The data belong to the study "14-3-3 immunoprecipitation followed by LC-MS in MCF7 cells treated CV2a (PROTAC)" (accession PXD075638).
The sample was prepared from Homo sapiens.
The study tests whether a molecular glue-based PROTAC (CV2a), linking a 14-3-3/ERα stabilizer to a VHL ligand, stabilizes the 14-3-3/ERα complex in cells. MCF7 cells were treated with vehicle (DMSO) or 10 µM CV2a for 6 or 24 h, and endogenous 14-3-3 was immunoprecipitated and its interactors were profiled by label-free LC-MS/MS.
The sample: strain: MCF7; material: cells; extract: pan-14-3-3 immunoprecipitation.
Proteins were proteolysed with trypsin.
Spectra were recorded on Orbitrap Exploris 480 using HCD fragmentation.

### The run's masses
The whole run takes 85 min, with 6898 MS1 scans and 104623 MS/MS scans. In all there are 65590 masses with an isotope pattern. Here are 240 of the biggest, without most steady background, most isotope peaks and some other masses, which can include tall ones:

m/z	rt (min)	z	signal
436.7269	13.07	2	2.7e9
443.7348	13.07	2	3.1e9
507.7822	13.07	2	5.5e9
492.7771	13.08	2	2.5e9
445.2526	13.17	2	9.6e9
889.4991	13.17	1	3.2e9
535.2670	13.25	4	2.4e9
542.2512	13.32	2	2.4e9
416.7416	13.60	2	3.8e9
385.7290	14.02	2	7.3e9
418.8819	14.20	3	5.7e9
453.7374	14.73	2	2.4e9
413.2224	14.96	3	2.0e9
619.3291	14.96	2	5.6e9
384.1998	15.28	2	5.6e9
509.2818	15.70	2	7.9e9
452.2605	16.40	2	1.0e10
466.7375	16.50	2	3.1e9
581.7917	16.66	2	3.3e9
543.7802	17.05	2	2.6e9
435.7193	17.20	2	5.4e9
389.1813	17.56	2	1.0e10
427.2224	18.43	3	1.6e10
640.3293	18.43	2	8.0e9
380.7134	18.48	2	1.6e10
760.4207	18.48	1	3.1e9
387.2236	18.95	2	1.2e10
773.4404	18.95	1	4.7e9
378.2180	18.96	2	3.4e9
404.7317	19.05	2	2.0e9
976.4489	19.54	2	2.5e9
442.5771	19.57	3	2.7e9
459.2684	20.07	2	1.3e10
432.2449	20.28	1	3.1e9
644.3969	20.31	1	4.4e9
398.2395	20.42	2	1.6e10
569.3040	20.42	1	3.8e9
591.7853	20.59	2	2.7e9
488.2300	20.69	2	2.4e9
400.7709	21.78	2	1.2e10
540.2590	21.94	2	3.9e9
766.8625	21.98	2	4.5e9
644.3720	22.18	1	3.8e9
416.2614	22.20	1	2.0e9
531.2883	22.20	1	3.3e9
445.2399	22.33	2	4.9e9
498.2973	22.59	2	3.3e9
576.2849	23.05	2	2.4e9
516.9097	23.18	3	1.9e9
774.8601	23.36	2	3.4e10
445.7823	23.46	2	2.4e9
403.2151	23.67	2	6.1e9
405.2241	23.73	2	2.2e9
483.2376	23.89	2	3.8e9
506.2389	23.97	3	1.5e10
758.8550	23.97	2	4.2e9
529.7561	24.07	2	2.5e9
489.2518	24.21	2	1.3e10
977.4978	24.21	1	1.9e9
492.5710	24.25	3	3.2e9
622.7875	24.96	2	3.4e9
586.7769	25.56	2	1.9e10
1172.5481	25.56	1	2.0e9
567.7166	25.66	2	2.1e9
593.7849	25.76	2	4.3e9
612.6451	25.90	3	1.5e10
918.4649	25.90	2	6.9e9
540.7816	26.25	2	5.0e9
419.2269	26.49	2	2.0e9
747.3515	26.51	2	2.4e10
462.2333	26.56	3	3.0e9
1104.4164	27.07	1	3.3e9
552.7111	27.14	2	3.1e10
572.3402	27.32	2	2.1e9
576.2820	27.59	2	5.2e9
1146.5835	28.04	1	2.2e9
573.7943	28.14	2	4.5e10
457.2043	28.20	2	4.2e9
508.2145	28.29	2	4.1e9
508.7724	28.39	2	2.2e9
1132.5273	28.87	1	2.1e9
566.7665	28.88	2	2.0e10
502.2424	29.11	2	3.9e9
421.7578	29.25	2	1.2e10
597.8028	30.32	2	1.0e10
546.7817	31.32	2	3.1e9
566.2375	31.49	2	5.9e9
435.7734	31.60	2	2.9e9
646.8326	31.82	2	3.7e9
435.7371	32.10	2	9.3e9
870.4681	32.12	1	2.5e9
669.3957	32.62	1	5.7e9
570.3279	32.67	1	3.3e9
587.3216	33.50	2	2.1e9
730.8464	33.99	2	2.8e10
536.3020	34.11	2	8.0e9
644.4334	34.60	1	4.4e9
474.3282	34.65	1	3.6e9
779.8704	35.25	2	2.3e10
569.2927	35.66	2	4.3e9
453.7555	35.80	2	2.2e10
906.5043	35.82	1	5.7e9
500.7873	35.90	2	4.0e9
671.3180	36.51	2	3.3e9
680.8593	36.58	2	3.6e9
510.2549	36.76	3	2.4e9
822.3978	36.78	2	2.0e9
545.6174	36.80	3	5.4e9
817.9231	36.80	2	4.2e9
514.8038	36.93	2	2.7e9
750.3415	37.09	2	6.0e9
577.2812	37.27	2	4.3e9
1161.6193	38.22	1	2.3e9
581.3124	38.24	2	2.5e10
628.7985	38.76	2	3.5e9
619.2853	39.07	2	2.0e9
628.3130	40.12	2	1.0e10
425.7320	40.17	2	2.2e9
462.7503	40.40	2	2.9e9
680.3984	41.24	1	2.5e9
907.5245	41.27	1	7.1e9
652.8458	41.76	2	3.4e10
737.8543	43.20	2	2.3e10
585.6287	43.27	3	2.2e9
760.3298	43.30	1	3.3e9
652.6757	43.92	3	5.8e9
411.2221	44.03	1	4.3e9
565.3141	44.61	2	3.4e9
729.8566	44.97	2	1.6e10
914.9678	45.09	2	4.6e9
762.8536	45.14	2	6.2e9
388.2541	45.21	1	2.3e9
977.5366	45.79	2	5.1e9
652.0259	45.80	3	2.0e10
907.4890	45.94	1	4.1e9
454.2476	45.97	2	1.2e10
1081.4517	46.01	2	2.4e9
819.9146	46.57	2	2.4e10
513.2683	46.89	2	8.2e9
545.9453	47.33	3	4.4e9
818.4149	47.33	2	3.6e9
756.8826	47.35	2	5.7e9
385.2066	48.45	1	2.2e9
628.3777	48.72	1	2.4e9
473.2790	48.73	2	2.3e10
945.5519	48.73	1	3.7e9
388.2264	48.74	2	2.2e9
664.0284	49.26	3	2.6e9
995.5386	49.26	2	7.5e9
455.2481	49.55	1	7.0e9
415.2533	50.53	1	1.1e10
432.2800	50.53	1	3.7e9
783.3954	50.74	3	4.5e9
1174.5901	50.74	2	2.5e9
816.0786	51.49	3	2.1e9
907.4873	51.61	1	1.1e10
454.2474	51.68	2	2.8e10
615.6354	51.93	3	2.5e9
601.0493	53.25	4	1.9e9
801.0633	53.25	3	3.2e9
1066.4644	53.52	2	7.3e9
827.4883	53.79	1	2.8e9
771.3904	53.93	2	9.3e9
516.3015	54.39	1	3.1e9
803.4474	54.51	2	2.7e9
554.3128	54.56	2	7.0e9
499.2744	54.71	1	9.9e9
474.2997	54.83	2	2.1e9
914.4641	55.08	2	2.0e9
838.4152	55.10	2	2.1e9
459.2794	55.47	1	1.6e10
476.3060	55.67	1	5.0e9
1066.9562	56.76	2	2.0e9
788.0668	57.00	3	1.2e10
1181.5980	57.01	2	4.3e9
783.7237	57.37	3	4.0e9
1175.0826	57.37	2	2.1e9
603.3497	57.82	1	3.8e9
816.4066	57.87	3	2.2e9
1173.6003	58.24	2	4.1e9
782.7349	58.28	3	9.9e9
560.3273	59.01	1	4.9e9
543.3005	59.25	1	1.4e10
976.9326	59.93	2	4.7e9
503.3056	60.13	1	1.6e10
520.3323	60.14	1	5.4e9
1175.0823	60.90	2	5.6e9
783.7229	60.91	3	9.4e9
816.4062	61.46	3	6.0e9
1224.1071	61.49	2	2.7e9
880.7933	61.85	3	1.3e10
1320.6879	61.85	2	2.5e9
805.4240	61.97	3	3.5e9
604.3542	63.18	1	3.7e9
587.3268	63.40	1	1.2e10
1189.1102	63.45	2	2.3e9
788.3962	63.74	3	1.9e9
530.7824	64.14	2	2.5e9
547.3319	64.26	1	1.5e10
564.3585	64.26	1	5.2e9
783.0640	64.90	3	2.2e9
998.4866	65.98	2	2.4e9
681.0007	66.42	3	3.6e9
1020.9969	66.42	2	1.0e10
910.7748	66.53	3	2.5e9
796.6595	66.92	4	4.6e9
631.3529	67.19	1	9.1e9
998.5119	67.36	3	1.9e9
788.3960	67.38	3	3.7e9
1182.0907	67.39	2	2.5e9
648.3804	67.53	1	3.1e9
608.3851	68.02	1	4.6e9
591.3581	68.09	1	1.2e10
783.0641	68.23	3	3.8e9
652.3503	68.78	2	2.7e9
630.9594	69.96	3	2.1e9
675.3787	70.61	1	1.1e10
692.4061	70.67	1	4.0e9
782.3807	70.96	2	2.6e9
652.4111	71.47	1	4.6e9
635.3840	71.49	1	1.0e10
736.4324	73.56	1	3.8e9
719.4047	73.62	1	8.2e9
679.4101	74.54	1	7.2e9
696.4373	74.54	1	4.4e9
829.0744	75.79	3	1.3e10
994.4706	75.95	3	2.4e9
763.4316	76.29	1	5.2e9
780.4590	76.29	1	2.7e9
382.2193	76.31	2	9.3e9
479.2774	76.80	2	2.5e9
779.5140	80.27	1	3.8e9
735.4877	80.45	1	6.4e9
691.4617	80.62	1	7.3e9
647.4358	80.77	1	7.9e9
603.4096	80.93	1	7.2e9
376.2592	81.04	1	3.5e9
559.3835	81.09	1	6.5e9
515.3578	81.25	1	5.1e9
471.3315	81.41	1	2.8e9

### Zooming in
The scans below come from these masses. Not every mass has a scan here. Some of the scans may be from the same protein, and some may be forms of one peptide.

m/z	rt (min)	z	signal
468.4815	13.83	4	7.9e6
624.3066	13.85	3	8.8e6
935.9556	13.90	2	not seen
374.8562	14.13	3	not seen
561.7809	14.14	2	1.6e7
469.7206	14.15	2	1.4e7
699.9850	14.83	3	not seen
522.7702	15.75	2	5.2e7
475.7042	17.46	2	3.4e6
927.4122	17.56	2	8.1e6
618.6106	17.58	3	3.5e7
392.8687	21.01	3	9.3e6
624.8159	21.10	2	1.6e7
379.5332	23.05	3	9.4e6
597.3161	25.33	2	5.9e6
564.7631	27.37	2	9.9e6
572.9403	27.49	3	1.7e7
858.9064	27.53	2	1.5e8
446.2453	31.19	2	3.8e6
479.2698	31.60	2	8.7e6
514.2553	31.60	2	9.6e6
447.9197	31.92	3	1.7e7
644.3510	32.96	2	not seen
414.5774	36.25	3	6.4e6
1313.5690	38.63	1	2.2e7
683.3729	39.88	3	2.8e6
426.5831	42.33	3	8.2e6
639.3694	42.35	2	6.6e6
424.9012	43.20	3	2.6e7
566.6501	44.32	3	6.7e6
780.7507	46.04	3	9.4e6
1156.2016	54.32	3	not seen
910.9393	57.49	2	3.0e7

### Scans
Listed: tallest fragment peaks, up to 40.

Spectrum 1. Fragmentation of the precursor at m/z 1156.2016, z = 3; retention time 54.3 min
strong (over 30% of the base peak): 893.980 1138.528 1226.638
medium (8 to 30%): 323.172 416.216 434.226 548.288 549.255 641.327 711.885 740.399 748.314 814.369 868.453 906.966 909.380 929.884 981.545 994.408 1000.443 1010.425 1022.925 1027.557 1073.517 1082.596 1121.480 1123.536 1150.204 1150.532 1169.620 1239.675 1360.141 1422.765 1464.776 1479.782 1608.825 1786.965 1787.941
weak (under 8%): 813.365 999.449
Peptide: S(+79.97)HSLSRPGPTEGDAEGEAEGPVGSTLGSYATLTR (tentative) or SHS(+79.97)LSRPGPTEGDAEGEAEGPVGSTLGSYATLTR (doubtful) or SHSLS(+79.97)RPGPTEGDAEGEAEGPVGSTLGSYATLTR (doubtful)
From: Caskin-2 (CASKIN2, Q8WXE0)
Interpreted peaks (top candidate): 1226.638 (y12), 1150.532 (p-NH3+++), 1479.782 (y15), 868.453 (y8), 1123.536 (p-H3PO4+++), 994.408 (b19++), 1422.765 (y14), 748.314 (b6), 1360.141 (y28++), 1608.825 (y16), 1022.925 (b20++), 711.885 (y14++), 1169.620 (y11), 1150.204 (p-H2O+++), 740.399 (y15++), 1082.596 (y10), 929.884 (b18++), 981.545 (y9), 999.449 (b9)

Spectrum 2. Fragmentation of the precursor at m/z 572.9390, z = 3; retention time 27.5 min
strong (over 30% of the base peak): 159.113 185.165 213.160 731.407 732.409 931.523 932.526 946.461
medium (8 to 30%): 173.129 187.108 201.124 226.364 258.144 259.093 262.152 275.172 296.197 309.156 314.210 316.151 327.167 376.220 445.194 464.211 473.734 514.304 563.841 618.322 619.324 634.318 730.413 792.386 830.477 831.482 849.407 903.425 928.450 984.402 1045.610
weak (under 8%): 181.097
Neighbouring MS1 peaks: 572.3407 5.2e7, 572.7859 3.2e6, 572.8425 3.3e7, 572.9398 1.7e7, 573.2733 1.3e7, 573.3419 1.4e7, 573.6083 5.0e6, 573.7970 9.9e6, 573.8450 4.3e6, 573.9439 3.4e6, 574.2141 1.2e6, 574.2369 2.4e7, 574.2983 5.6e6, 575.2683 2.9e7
Peptide: SVEEPTQPGGTGLSDSR (confident)
From: Kinesin light chain 2 (KLC2, Q9H0B6)
Interpreted peaks: 159.113 (a2), 946.461 (y10), 262.152 (y2), 473.734 (y10++), 187.108 (b2), 849.407 (y9), 634.318 (y6), 928.450 (y10-H2O), 327.167 (internal PTQ), 309.156 (internal PTQ-H2O), 464.211 (y4), 792.386 (y8), 258.144 (internal GLS), 445.194 (b4), 316.151 (b3)
Further peaks fit a co-eluting peptide: VLTVINQTQK, charge 2, m/z 572.34; its peaks: 213.160 (b2), 275.172 (y2), 314.210 (b3), 376.220 (y3), 618.322 (y5), 731.407 (y6), 830.477 (y7), 931.523 (y8)

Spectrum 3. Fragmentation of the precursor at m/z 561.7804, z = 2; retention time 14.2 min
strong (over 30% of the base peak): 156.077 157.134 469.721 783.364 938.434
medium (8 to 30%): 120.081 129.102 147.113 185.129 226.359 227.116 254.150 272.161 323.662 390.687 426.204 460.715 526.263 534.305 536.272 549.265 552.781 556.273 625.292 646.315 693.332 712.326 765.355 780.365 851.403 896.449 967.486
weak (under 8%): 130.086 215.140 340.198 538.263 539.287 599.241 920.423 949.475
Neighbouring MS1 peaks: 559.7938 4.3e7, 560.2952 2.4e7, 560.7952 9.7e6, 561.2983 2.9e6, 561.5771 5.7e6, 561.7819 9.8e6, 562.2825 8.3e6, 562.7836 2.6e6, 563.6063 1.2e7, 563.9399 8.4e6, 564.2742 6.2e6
Peptide: ALSASHTDLAH (confident)
From: Isoform N of Kinesin light chain 1 (KLC1, Q07866-6) (or a close relative)
Interpreted peaks: 156.077 (y1), 157.134 (a2), 938.434 (y9), 469.721 (y9++), 783.364 (b8), 185.129 (b2), 967.486 (b10), 780.365 (y7), 693.332 (y6), 556.273 (y5), 896.449 (b9), 526.263 (y10++), 851.403 (y8), 272.161 (b3), 227.116 (y2), 552.781 (p-H2O++), 390.687 (y7++), 254.150 (b3-H2O), 765.355 (b8-H2O), 460.715 (y9-H2O++), 426.204 (y8++), 920.423 (y9-H2O), 340.198 (y3), 949.475 (b10-H2O), 538.263 (y5-H2O)

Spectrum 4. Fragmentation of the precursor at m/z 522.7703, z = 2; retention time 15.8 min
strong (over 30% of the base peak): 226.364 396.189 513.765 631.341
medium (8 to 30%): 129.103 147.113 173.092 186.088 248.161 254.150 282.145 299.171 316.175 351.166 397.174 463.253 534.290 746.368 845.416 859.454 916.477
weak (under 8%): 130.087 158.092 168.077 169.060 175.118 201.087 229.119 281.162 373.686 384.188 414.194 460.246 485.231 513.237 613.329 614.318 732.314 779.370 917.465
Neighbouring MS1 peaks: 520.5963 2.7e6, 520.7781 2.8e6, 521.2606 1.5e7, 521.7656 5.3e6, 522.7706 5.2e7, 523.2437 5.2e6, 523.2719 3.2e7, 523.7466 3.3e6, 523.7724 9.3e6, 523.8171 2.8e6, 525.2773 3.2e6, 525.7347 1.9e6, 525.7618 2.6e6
Peptide: QGLDPASQTK (confident)
From: Kinesin light chain 2 (KLC2, Q9H0B6)
Interpreted peaks: 631.341 (y6), 513.765 (p-H2O++), 396.189 (b4-H2O), 316.175 (y6++), 746.368 (y7), 282.145 (b3-NH3), 463.253 (y4), 186.088 (b2), 397.174 (b4-NH3), 534.290 (y5), 129.103 (y1-H2O), 248.161 (y2), 147.113 (y1), 916.477 (y9), 299.171 (b3), 859.454 (y8), 613.329 (y6-H2O), 168.077 (b2-H2O), 281.162 (b3-H2O), 130.087 (y1-NH3), 384.188 (internal PASQ), 373.686 (y7++), 779.370 (b8-H2O), 229.119 (internal LD), 169.060 (b2-NH3), 158.092 (a2), 614.318 (y6-NH3)

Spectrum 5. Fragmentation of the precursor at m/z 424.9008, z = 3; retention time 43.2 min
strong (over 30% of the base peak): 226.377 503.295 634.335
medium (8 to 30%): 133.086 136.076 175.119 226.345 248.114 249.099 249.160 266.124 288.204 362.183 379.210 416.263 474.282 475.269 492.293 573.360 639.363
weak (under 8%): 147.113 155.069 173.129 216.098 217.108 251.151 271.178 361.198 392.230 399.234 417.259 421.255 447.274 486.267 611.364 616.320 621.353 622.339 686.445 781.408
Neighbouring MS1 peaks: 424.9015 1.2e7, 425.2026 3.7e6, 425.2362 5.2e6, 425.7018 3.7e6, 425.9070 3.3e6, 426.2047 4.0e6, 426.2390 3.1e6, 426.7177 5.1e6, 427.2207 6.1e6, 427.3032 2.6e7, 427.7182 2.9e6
Peptide: QHLLFMSQIR (confident)
From: Kinesin light chain 2 (KLC2, Q9H0B6)
Interpreted peaks: 503.295 (y4), 634.335 (y5), 639.363 (b5), 379.210 (b3), 175.119 (y1), 362.183 (b3-NH3), 492.293 (b4), 416.263 (y3), 288.204 (y2), 249.099 (b2-NH3), 475.269 (b4-NH3), 266.124 (b2), 474.282 (b4-H2O), 248.114 (b2-H2O), 361.198 (b3-H2O), 216.098 (internal SQ), 486.267 (y4-NH3), 621.353 (b5-H2O), 616.320 (y5-H2O), 622.339 (b5-NH3), 271.178 (y2-NH3), 399.234 (y3-NH3), 611.364 (a5), 781.408 (y6), 251.151 (internal HL)

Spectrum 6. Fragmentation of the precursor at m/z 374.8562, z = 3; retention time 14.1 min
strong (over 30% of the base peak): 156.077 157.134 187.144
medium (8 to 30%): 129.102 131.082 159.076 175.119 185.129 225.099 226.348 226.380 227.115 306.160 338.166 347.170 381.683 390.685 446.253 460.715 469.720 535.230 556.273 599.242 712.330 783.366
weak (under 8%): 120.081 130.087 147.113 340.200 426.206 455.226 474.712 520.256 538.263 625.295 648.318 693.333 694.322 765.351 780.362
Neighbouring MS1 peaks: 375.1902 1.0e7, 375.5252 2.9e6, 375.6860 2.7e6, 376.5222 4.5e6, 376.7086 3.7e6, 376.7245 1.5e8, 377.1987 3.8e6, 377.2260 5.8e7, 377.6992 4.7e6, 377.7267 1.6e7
The same neutral mass as scan 3, at another charge and at about the same time. The peaks in common include scan 3's y2, y3, y5, y6, y7, y7++, y8++ and y9++.
Peptide: ALSASHTDLAH (confident)
From: Isoform N of Kinesin light chain 1 (KLC1, Q07866-6) (or a close relative)
Interpreted peaks: 157.134 (a2), 156.077 (y1), 469.720 (y9++), 131.082 (internal SA-CO), 185.129 (b2), 556.273 (y5), 390.685 (y7++), 159.076 (internal SA), 347.170 (y6++), 381.683 (y7-H2O++), 225.099 (internal SH), 227.115 (y2), 460.715 (y9-H2O++), 783.366 (b8), 338.166 (y6-H2O++), 693.333 (y6), 765.351 (b8-H2O), 426.206 (y8++), 538.263 (y5-H2O), 780.362 (y7), 340.200 (y3), 455.226 (y4)

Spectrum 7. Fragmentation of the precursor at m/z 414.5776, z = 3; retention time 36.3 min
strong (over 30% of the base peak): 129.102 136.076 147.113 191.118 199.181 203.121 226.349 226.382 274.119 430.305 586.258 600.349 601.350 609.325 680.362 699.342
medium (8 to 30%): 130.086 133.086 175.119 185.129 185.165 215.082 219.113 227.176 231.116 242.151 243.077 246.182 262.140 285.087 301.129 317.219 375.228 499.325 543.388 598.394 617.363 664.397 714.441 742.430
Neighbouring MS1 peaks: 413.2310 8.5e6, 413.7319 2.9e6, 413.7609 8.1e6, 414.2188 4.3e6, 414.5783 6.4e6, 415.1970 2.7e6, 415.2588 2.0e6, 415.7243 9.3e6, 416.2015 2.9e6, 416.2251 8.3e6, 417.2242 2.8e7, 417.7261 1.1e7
Peptide: GREQDLILAVK (confident)
From: Caskin-2 (CASKIN2, Q8WXE0)
Interpreted peaks: 586.258 (b5), 147.113 (y1), 129.102 (y1-H2O), 430.305 (y4), 699.342 (b6), 130.086 (y1-NH3), 543.388 (y5), 317.219 (y3), 246.182 (y2)

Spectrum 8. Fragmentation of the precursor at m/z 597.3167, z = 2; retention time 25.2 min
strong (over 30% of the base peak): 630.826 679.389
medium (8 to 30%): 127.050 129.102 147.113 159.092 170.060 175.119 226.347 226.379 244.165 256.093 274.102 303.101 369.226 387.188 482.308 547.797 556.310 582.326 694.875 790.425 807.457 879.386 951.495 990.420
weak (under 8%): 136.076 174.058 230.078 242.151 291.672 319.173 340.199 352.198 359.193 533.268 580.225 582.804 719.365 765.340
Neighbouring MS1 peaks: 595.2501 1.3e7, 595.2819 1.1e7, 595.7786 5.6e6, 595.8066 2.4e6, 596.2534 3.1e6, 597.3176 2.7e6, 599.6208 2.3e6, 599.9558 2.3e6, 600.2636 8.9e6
Peptide: GSEIQPPPVNR (confident)
From: GRB2-associated-binding protein 2 (GAB2, Q9UQC2)
Interpreted peaks: 679.389 (y6), 256.093 (b3-H2O), 274.102 (b3), 175.119 (y1), 790.425 (y7-NH3), 387.188 (b4), 127.050 (b2-H2O), 340.199 (y6++), 359.193 (a4), 291.672 (y5++)

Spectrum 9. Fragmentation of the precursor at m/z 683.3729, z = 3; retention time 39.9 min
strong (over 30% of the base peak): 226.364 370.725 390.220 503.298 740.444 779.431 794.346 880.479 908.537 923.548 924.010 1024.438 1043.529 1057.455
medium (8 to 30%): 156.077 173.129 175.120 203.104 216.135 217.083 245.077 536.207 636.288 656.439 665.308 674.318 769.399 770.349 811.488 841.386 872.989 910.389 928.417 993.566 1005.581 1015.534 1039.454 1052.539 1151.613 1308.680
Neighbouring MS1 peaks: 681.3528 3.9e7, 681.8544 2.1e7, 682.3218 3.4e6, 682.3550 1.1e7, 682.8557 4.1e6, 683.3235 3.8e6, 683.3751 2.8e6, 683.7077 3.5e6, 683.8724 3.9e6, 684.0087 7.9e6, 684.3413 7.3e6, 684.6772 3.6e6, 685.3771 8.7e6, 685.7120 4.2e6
Peptide: TTTWQRPTAPPAPQVLQR (fairly confident)
From: E3 ubiquitin-protein ligase HECW2 (HECW2, Q9P2P5)
Interpreted peaks: 503.298 (y9++), 740.444 (y6), 908.537 (y8), 1043.529 (b9), 370.725 (y6++), 1005.581 (y9), 872.989 (y15++), 1015.534 (a9), 203.104 (b2), 175.120 (y1), 1308.680 (b12), 811.488 (y7)

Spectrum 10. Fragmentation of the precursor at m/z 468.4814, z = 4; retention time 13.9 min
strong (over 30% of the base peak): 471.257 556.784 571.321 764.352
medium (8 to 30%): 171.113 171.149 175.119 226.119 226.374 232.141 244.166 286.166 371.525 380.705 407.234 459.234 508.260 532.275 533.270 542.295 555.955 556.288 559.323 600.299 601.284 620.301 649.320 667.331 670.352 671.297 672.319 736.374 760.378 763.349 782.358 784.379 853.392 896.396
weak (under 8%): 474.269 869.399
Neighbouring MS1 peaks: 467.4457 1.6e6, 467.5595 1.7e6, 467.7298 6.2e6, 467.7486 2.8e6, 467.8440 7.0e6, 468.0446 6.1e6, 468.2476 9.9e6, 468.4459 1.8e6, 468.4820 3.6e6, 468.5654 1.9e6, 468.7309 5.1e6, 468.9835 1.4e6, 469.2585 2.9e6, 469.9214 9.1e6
Peptide: KLDEDASPNEEKGDVPK (fairly confident)
From: Kinesin light chain 2 (KLC2, Q9H0B6)
Interpreted peaks: 556.784 (y10++), 601.284 (b5), 244.166 (y2), 672.319 (b6), 371.525 (y10+++), 600.299 (y11++), 508.260 (y9++)

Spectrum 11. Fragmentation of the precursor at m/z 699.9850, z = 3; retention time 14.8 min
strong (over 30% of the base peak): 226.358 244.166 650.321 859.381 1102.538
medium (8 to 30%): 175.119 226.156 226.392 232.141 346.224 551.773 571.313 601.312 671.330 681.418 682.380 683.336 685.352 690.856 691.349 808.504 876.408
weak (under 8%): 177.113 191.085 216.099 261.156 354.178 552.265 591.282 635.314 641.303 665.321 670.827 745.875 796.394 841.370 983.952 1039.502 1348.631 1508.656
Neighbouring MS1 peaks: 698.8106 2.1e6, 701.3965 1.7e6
Peptide: MSQC(+57.02)TSSTIPSSSQEKDPK (fairly confident)
From: Nuclear receptor coactivator 3 (NCOA3, Q9Y6Q9)
Interpreted peaks: 650.321 (y12-NH3++), 244.166 (y2), 1102.538 (y10), 551.773 (y10++), 876.408 (y16++), 226.156 (y2-H2O), 216.099 (internal SQ), 191.085 (a2), 796.394 (y15++), 983.952 (y18++), 745.875 (y14++)

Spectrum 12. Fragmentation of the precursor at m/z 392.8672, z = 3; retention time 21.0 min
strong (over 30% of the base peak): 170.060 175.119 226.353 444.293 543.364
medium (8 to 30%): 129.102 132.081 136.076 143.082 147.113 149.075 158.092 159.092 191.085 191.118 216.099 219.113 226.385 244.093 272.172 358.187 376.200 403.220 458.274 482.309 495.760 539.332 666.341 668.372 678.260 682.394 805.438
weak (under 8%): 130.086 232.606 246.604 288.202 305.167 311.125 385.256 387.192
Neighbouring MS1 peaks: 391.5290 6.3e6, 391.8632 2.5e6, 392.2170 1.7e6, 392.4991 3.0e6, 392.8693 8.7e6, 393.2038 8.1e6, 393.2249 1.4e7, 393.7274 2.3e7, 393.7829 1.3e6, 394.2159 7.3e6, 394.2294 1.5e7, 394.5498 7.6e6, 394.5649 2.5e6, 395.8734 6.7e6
Peptide: WGQHEGPLPR (confident)
From: PAN2-PAN3 deadenylation complex subunit PAN3 (PAN3, Q58A45)
Interpreted peaks: 175.119 (y1), 539.332 (y5), 159.092 (W immonium), 272.172 (y2), 158.092 (y1-NH3), 668.372 (y6), 403.220 (y7++), 495.760 (y9++), 482.309 (y4), 678.260 (b6-NH3), 805.438 (y7), 311.125 (b5-NH3++), 246.604 (b4-NH3++), 385.256 (y3), 387.192 (p-NH3+++)

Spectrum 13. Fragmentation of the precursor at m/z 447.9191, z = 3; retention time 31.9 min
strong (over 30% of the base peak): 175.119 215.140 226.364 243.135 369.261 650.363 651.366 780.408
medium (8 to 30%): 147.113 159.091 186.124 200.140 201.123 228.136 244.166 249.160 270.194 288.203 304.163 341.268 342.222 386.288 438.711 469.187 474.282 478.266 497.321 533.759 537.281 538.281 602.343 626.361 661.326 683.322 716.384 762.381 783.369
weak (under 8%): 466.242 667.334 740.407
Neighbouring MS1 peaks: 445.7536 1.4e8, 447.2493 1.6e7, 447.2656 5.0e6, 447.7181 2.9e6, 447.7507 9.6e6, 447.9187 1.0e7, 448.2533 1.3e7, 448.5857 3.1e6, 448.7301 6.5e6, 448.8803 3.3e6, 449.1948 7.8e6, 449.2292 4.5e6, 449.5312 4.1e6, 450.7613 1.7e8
Peptide: RLVQENQWLR (confident)
From: Kinesin light chain 2 (KLC2, Q9H0B6)
Interpreted peaks: 175.119 (y1), 369.261 (b3), 474.282 (y3), 288.203 (y2), 497.321 (b4), 626.361 (b5), 602.343 (y4), 270.194 (b2), 249.160 (b4++), 341.268 (a3), 716.384 (y5), 159.091 (W immonium), 740.407 (b6)

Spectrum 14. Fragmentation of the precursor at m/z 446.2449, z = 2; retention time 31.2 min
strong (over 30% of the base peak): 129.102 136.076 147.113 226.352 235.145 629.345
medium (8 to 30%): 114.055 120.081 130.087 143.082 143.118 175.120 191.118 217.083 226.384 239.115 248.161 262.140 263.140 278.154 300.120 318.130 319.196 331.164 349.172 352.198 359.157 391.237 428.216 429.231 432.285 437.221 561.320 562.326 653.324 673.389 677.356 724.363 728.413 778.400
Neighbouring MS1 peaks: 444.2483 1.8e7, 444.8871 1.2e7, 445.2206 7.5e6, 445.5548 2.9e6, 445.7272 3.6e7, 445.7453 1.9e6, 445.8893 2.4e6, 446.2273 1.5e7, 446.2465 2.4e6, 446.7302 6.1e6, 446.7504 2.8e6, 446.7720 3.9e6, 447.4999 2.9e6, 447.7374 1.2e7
Peptide: YVTHLMK (fairly confident)
From: Small ribosomal subunit protein eS17 (RPS17, P08708)
Interpreted peaks: 136.076 (Y immonium), 235.145 (a2), 147.113 (y1), 629.345 (y5), 129.102 (y1-H2O), 130.087 (y1-NH3), 352.198 (internal THL), 728.413 (y6), 391.237 (y3), 263.140 (b2), 278.154 (y2)

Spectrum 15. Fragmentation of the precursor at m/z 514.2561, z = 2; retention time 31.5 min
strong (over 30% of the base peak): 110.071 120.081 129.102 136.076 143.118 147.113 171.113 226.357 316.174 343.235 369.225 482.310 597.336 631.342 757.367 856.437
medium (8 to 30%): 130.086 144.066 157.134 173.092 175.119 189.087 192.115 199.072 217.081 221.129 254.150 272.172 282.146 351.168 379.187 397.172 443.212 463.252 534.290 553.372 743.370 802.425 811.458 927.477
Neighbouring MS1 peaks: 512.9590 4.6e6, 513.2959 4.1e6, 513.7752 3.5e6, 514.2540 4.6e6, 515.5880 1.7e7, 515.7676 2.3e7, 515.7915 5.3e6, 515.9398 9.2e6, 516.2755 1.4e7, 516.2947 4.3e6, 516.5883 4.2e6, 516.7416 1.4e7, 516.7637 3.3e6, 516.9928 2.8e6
Relative to scan 4, this peptide measures about 17.03 Da lighter. Recurring here: that scan's y1, y4, y5, y6 and y6++. Moved by the same mass: that scan's b3 to 282.146.
Peptide: (-17.03)-QGLDPASQTK (confident)
From: Kinesin light chain 2 (KLC2, Q9H0B6)
Interpreted peaks: 631.342 (y6), 316.174 (y6++), 147.113 (y1), 129.102 (y1-H2O), 463.252 (y4), 130.086 (y1-NH3), 534.290 (y5), 282.146 (b3), 397.172 (b4), 254.150 (a3)

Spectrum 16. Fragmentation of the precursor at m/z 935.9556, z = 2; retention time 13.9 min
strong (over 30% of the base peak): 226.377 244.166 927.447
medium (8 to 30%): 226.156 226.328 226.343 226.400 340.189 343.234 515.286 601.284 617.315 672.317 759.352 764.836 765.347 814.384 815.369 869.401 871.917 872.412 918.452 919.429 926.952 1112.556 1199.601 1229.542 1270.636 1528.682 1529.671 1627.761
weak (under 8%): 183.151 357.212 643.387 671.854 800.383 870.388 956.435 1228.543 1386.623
The same neutral mass as scan 10, at another charge and at about the same time. Shared peaks include that scan's b5, b6 and y2.
Peptide: KLDEDASPNEEKGDVPK (confident)
From: Kinesin light chain 2 (KLC2, Q9H0B6)
Interpreted peaks: 244.166 (y2), 927.447 (p-NH3++), 1627.761 (b15), 1112.556 (y10), 926.952 (p-H2O++), 759.352 (b7), 1199.601 (y11), 343.234 (y3), 815.369 (y15++), 814.384 (b15++), 1270.636 (y12), 601.284 (b5), 1528.682 (b14), 672.317 (b6), 340.189 (b3-NH3), 515.286 (y5), 226.156 (y2-H2O), 1229.542 (b11 13C), 871.917 (y16++), 764.836 (b14++), 357.212 (b3), 1228.543 (b11), 643.387 (y6)

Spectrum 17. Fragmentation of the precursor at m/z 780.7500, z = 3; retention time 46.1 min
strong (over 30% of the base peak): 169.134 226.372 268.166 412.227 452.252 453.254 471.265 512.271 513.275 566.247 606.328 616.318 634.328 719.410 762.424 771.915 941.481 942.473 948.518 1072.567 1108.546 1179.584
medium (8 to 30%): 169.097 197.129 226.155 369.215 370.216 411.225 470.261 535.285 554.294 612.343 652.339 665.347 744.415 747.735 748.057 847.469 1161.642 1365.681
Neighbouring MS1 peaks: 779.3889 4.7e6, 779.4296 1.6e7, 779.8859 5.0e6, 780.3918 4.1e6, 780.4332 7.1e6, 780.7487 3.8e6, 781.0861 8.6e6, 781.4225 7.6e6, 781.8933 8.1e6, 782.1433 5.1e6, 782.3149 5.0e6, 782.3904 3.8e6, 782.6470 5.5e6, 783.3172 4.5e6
Peptide: VPGAGTAPKPVSVAC(+57.02)TQLAFSGPK (fairly confident)
From: Caskin-2 (CASKIN2, Q8WXE0)
Interpreted peaks: 1108.546 (y10), 1179.584 (y11), 606.328 (y6), 169.134 (a2), 948.518 (y9), 1072.567 (y22++), 719.410 (y7), 197.129 (b2), 847.469 (y8), 1365.681 (y13), 226.155 (a3), 535.285 (y5), 554.294 (b7)

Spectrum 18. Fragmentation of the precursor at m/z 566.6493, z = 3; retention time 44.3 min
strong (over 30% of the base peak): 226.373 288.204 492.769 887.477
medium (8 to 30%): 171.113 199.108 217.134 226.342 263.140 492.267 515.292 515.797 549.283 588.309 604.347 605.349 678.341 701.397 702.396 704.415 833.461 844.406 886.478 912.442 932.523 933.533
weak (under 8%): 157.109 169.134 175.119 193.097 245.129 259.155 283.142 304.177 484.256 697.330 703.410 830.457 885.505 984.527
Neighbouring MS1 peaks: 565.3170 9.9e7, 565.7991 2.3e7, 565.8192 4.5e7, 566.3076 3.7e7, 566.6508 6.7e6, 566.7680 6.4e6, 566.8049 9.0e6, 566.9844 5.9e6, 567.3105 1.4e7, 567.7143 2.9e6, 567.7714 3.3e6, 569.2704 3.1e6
Peptide: YKEAAHLLNDALAIR (tentative)
From: Kinesin light chain 2 (KLC2, Q9H0B6), if the peptide is right
Interpreted peaks: 288.204 (y2), 157.109 (y1-H2O), 175.119 (y1), 885.505 (y8)

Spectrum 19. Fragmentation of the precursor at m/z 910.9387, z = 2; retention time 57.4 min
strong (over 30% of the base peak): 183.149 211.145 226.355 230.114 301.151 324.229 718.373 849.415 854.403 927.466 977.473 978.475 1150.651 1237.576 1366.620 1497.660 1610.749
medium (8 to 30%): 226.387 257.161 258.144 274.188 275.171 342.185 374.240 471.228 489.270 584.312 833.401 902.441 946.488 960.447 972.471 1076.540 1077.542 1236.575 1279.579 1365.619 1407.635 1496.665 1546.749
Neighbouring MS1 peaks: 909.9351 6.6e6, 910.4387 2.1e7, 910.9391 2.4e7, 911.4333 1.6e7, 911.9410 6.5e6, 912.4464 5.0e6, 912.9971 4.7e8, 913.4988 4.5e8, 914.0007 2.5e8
Peptide: LPLMEC(+57.02)VQMTQDVQK isolated at M+1 (fairly confident)
From: ATP-dependent 6-phosphofructokinase, platelet type (PFKP, Q01813)
Interpreted peaks: 211.145 (b2), 183.149 (a2), 1366.620 (y11 13C), 1497.660 (y12 13C), 1237.576 (y10 13C), 324.229 (b3), 978.475 (y8 13C), 977.473 (y8), 849.415 (y7), 718.373 (y6), 1236.575 (y10), 275.171 (y2), 258.144 (y2-NH3), 1077.542 (y9 13C), 1365.619 (y11), 471.228 (internal PLME), 342.185 (internal PLM), 1076.540 (y9), 489.270 (y4), 960.447 (y8-NH3), 374.240 (y3), 257.161 (y2-H2O), 584.312 (b5), 1496.665 (y12)

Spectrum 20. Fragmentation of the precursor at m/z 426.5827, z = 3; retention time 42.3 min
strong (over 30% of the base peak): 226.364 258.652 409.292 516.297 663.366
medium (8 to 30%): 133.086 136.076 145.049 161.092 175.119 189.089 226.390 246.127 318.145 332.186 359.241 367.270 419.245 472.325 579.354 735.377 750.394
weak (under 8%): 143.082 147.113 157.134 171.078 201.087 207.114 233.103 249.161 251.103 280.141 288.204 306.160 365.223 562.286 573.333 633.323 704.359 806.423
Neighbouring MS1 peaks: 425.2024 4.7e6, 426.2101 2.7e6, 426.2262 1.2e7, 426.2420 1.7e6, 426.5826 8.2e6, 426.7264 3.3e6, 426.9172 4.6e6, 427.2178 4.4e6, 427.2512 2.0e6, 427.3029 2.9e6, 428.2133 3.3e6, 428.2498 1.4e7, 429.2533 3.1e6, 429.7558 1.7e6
Peptide: AAHLLNDALAIR (confident)
From: Kinesin light chain 2 (KLC2, Q9H0B6)
Interpreted peaks: 472.325 (y4), 359.241 (y3), 175.119 (y1), 735.377 (b7), 280.141 (b3), 806.423 (b8), 143.082 (b2), 288.204 (y2)

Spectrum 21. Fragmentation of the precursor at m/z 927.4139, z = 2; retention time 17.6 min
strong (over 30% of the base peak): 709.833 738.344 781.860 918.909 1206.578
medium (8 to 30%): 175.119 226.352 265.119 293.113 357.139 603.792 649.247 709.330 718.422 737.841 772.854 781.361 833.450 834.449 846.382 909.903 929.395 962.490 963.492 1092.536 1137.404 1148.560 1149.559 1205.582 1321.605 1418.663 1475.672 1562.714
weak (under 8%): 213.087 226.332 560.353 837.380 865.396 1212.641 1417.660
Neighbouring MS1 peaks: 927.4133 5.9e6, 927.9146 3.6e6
Peptide: YESGPDGGEEDGTGSLKR (confident)
From: Isoform N of Kinesin light chain 1 (KLC1, Q07866-6)
Interpreted peaks: 918.909 (p-NH3++), 718.422 (y7), 175.119 (y1), 781.361 (y16++), 1205.582 (y12), 293.113 (b2), 265.119 (a2), 963.492 (y9 13C), 772.854 (y16-NH3++), 962.490 (y9), 737.841 (y15++), 1149.559 (y11 13C), 709.330 (y14++), 357.139 (internal SGPD), 834.449 (y8 13C), 833.450 (y8), 1148.560 (y11), 649.247 (b6), 560.353 (y5), 1417.660 (y14)

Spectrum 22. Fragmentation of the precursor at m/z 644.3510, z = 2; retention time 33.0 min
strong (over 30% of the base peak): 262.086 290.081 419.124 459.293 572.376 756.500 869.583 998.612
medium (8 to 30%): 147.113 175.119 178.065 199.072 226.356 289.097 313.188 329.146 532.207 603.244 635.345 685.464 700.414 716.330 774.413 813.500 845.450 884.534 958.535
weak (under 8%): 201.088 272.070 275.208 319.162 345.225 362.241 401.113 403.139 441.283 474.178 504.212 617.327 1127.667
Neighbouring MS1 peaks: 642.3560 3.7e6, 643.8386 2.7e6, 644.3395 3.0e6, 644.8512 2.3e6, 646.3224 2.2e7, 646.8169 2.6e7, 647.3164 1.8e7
Peptide: C(+57.02)EEIAIIPSKK (confident)
From: Small ribosomal subunit protein eS17 (RPS17, P08708)
Interpreted peaks: 459.293 (y4), 419.124 (b3), 756.500 (y7), 290.081 (b2), 262.086 (a2), 869.583 (y8), 572.376 (y5), 313.188 (internal PSK), 685.464 (y6), 603.244 (b5), 532.207 (b4), 716.330 (b6), 635.345 (p-H2O++), 147.113 (y1), 272.070 (b2-H2O), 441.283 (y4-H2O), 504.212 (a4), 275.208 (y2), 1127.667 (y10), 362.241 (y3), 401.113 (b3-H2O)

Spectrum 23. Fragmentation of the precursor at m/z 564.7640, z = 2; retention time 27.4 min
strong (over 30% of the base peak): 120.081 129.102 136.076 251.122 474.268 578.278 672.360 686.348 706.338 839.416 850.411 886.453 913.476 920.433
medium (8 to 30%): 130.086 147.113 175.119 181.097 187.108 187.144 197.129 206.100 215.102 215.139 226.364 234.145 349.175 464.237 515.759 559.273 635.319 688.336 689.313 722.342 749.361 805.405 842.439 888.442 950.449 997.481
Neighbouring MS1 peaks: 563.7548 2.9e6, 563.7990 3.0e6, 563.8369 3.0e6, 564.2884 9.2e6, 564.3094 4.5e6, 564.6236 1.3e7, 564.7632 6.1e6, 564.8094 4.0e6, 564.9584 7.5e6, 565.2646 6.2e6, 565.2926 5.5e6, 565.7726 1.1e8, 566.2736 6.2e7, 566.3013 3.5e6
Peptide: MFTNNTC(+57.02)LK (confident)
From: E3 ubiquitin-protein ligase HECW2 (HECW2, Q9P2P5)
Interpreted peaks: 251.122 (a2), 850.411 (y7), 129.102 (y1-H2O), 120.081 (F immonium), 147.113 (y1), 749.361 (y6), 997.481 (y8), 130.086 (y1-NH3), 635.319 (y5)
Further peaks fit a co-eluting peptide: LTAGVPDTPTR, charge 2, m/z 564.31; its peaks: 175.119 (y1), 215.139 (b2), 474.268 (y4), 686.348 (y6), 842.439 (y8), 913.476 (y9)

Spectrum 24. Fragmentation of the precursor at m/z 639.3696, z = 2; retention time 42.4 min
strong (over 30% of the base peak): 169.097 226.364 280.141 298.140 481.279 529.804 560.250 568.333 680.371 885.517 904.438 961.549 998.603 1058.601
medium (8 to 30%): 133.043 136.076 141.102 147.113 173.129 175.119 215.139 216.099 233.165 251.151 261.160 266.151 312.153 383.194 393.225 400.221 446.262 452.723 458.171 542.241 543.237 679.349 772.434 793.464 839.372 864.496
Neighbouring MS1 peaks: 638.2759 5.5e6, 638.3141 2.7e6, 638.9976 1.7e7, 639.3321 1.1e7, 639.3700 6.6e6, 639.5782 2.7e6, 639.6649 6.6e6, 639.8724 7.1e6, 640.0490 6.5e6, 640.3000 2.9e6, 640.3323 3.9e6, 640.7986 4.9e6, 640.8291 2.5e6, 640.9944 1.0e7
Peptide: AAHLLNDALAIR (fairly confident)
From: Kinesin light chain 2 (KLC2, Q9H0B6)
Interpreted peaks: 885.517 (y8), 280.141 (b3), 998.603 (y9), 568.333 (y10++), 772.434 (y7), 393.225 (b4), 175.119 (y1)

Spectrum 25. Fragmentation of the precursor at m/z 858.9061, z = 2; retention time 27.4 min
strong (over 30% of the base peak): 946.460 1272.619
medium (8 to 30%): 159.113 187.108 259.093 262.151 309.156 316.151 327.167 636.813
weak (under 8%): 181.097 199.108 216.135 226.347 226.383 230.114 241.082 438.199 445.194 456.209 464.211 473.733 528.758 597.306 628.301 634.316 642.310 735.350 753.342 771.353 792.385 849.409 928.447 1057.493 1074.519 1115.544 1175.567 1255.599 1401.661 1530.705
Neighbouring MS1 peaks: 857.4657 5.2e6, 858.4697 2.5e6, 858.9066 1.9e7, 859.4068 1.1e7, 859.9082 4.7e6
Same neutral mass as scan 2, at another charge and at about the same time. The peaks in common include that scan's b4, y2, y4, y6, y8, y9, y10 and y10++.
Peptide: SVEEPTQPGGTGLSDSR (confident)
From: Kinesin light chain 2 (KLC2, Q9H0B6)
Interpreted peaks: 946.460 (y10), 1272.619 (y13), 636.813 (y13++), 159.113 (a2), 327.167 (internal PTQ), 187.108 (b2), 262.151 (y2), 309.156 (internal PTQ-H2O), 316.151 (b3), 259.093 (internal EE), 445.194 (b4), 1074.519 (y11), 1175.567 (y12), 849.409 (y9), 771.353 (b7), 1401.661 (y14), 753.342 (b7-H2O), 628.301 (y13-NH3++), 634.316 (y6), 473.733 (y10++), 1530.705 (y15), 464.211 (y4), 1057.493 (y11-NH3), 792.385 (y8), 1255.599 (y13-NH3), 241.082 (internal EE-H2O), 199.108 (internal PT), 928.447 (y10-H2O), 230.114 (internal TQ), 528.758 (y11-H2O++), 456.209 (internal EPTQ), 181.097 (internal PT-H2O)

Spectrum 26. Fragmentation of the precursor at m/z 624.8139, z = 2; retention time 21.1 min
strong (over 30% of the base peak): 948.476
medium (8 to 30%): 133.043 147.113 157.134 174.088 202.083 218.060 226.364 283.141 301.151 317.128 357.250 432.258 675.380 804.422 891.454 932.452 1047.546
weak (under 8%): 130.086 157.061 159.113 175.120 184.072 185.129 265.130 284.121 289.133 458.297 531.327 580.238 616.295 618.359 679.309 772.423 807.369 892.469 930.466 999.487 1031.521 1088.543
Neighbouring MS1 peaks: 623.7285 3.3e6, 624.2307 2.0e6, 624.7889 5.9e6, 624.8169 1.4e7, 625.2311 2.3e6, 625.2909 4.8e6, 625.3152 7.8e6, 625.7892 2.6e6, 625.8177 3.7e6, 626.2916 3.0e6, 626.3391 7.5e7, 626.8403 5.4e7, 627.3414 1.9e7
Peptide: NSVGSEGSVGSIR (confident)
From: Caskin-2 (CASKIN2, Q8WXE0)
Interpreted peaks: 948.476 (y10), 675.380 (y7), 202.083 (b2), 1047.546 (y11), 891.454 (y9), 283.141 (b3-H2O), 301.151 (b3), 804.422 (y8), 174.088 (a2), 432.258 (y4), 930.466 (y10-H2O), 184.072 (b2-H2O), 175.120 (y1), 618.359 (y6), 531.327 (y5), 616.295 (p-NH3++)
Further peaks fit a co-eluting peptide: C(+57.02)GVC(+57.02)NEATPIK, charge 2, m/z 624.79; its peaks: 147.113 (y1), 218.060 (b2), 317.128 (b3), 357.250 (y3), 458.297 (y4), 772.423 (y7), 932.452 (y8), 1031.521 (y9), 1088.543 (y10)

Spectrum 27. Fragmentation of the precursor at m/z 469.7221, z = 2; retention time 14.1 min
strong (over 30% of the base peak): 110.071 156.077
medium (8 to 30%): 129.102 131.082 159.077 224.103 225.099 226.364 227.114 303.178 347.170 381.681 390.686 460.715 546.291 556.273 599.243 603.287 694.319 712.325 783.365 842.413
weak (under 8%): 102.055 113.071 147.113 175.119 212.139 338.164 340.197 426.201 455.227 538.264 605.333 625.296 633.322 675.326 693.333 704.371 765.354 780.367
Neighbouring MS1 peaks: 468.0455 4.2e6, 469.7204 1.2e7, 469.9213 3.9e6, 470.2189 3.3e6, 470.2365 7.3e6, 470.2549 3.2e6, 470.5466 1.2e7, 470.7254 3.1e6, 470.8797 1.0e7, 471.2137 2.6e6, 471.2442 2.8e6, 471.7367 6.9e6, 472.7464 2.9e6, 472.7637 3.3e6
Relative to scan 3, the neutral mass is about 184.12 Da lighter. The two peak together, so the shorter may have broken off the longer in the ion source. The peaks in common include scan 3's y1, y2, y3, y5, y6, y7, y7++ and y8++. Shifted by that mass: that scan's b8 to 599.243 (b6 here), b9 to 712.325 (b7 here), b10 to 783.365 (b8 here).
Peptide: SASHTDLAH (confident)
From: Isoform N of Kinesin light chain 1 (KLC1, Q07866-6) (or a close relative)
Interpreted peaks: 156.077 (y1), 110.071 (H immonium), 131.082 (a2), 556.273 (y5), 347.170 (y6++), 390.686 (y7++), 159.077 (b2), 783.365 (b8), 381.681 (y7-H2O++), 599.243 (b6), 227.114 (y2), 225.099 (internal SH), 712.325 (b7), 460.715 (p-H2O++), 694.319 (b7-H2O), 338.164 (y6-H2O++), 780.367 (y7), 765.354 (b8-H2O), 538.264 (y5-H2O), 693.333 (y6), 455.227 (y4), 426.201 (y8++), 340.197 (y3), 675.326 (y6-H2O)

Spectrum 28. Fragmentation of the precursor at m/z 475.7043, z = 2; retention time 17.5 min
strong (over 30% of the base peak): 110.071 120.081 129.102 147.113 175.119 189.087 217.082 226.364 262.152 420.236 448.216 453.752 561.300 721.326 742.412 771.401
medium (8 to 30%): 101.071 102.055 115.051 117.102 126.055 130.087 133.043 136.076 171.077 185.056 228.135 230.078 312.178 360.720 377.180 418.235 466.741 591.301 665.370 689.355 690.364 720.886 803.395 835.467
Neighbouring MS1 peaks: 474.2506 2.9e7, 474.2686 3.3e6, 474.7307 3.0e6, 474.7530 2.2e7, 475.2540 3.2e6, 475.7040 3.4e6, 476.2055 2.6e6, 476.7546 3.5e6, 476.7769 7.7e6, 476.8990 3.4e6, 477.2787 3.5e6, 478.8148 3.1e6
Peptide: NN(+0.98)C(+57.02)LADSR (leaning) or N(+0.98)NC(+57.02)LADSR (doubtful)
From: Isoform N of Kinesin light chain 1 (KLC1, Q07866-6) (or a close relative)
Interpreted peaks (top candidate): 262.152 (y2), 448.216 (y4), 175.119 (y1), 721.326 (y6), 561.300 (y5), 230.078 (b2), 133.043 (C(cam) immonium), 377.180 (y3)

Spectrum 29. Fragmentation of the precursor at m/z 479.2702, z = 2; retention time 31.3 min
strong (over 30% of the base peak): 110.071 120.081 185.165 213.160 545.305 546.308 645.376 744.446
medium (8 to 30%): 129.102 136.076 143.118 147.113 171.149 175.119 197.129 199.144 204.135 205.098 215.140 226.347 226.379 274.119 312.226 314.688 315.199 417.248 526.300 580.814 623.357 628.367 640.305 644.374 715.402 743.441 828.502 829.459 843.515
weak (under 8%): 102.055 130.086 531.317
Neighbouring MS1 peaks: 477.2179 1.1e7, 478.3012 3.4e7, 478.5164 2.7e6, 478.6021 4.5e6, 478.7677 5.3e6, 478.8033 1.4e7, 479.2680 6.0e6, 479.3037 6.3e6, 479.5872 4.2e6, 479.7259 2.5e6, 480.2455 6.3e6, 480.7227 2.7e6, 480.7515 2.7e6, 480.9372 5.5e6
Peptide: ELSPAALEK (leaning)
From: Surfeit locus protein 6 (SURF6, O75683), if the peptide is right
Interpreted peaks: 129.102 (y1-H2O), 628.367 (y6), 215.140 (a2), 147.113 (y1), 314.688 (y6++), 715.402 (y7), 102.055 (a1), 531.317 (y5), 130.086 (y1-NH3)
Further peaks fit a co-eluting peptide: LVVVGAGGVGK, charge 2, m/z 478.30; its peaks: 204.135 (y2), 213.160 (b2), 312.226 (b3), 417.248 (y5), 545.305 (y7), 644.374 (y8), 743.441 (y9)

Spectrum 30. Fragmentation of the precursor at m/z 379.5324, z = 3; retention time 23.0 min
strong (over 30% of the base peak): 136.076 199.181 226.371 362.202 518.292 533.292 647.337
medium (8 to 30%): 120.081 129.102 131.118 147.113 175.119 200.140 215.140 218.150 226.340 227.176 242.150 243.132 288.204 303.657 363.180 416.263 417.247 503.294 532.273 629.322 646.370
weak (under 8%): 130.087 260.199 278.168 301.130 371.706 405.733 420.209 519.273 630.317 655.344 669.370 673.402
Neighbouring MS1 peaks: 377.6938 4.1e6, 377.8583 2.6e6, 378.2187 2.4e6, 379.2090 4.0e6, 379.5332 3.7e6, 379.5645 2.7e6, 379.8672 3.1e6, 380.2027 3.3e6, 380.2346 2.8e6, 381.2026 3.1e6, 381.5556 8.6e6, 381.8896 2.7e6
Peptide: YYHGISGALR (confident)
From: E3 ubiquitin-protein ligase HECW2 (HECW2, Q9P2P5)
Interpreted peaks: 136.076 (Y immonium), 175.119 (y1), 288.204 (y2), 416.263 (y4), 503.294 (y5), 405.733 (y8++), 673.402 (y7)

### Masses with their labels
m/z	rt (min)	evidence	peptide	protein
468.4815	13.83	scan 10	KLDEDASPNEEKGDVPK	KLC2
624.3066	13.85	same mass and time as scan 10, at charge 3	KLDEDASPNEEKGDVPK	KLC2
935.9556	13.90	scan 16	KLDEDASPNEEKGDVPK	KLC2
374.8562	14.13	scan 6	ALSASHTDLAH	KLC1 (or a close relative)
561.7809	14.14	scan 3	ALSASHTDLAH	KLC1 (or a close relative)
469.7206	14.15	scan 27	SASHTDLAH	KLC1 (or a close relative)
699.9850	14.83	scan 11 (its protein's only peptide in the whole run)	MSQC(+57.02)TSSTIPSSSQEKDPK	NCOA3 (rests on one peptide)
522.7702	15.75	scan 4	QGLDPASQTK	KLC2
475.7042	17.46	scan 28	NN(+0.98)C(+57.02)LADSR (site uncertain)	KLC1 (or a close relative)
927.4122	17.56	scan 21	YESGPDGGEEDGTGSLKR	KLC1
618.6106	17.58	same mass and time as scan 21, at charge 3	YESGPDGGEEDGTGSLKR	KLC1
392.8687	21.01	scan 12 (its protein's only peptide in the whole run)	WGQHEGPLPR	PAN3 (rests on one peptide)
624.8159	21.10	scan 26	NSVGSEGSVGSIR	CASKIN2
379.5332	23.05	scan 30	YYHGISGALR	HECW2
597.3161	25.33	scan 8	GSEIQPPPVNR	GAB2
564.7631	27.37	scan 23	MFTNNTC(+57.02)LK	HECW2
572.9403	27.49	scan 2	SVEEPTQPGGTGLSDSR	KLC2
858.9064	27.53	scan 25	SVEEPTQPGGTGLSDSR	KLC2
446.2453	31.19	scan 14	YVTHLMK	RPS17
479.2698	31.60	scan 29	ELSPAALEK (uncertain)	SURF6, if the peptide is right
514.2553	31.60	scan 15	(-17.03)-QGLDPASQTK	KLC2
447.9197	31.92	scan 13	RLVQENQWLR	KLC2
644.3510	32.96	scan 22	C(+57.02)EEIAIIPSKK	RPS17
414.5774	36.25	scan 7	GREQDLILAVK	CASKIN2
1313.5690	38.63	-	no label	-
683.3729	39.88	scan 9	TTTWQRPTAPPAPQVLQR	HECW2
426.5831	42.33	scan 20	AAHLLNDALAIR	KLC2
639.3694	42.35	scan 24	AAHLLNDALAIR	KLC2
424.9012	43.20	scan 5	QHLLFMSQIR	KLC2
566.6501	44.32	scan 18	YKEAAHLLNDALAIR (uncertain)	KLC2, if the peptide is right
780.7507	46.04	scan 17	VPGAGTAPKPVSVAC(+57.02)TQLAFSGPK	CASKIN2
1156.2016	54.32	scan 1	S(+79.97)HSLSRPGPTEGDAEGEAEGPVGSTLGSYATLTR (site uncertain)	CASKIN2
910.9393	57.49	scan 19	LPLMEC(+57.02)VQMTQDVQK isolated at M+1	PFKP

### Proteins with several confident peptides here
- Scans 1, 7, 17 and 26: 4 peptides of Caskin-2 (CASKIN2, Q8WXE0). These scans cover residues 2-12, 402-414, 798-831 and 1095-1118 of its 1202 residues.
- Scans 2, 4, 5, 10, 13, 15, 16, 20, 24 and 25: 6 peptides of Kinesin light chain 2 (KLC2, Q9H0B6). These scans cover residues 101-110, 135-161, 259-270, 481-490 and 589-605 of its 622 residues. Scan 18 may belong here too.
- Scans 3, 6, 21, 27 and 28: 4 peptides of Isoform N of Kinesin light chain 1 (KLC1, Q07866-6). These scans cover residues 532-549 and 610-628 of its 628 residues. 3 of the peptides could also come from a close relative.
- Scans 9, 23 and 30: 3 peptides of E3 ubiquitin-protein ligase HECW2 (HECW2, Q9P2P5). These scans cover residues 142-151, 832-849 and 943-951 of its 1572 residues.
- Scans 14 and 22: 2 peptides of Small ribosomal subunit protein eS17 (RPS17, P08708). These scans cover residues 35-45 and 53-59 of its 135 residues.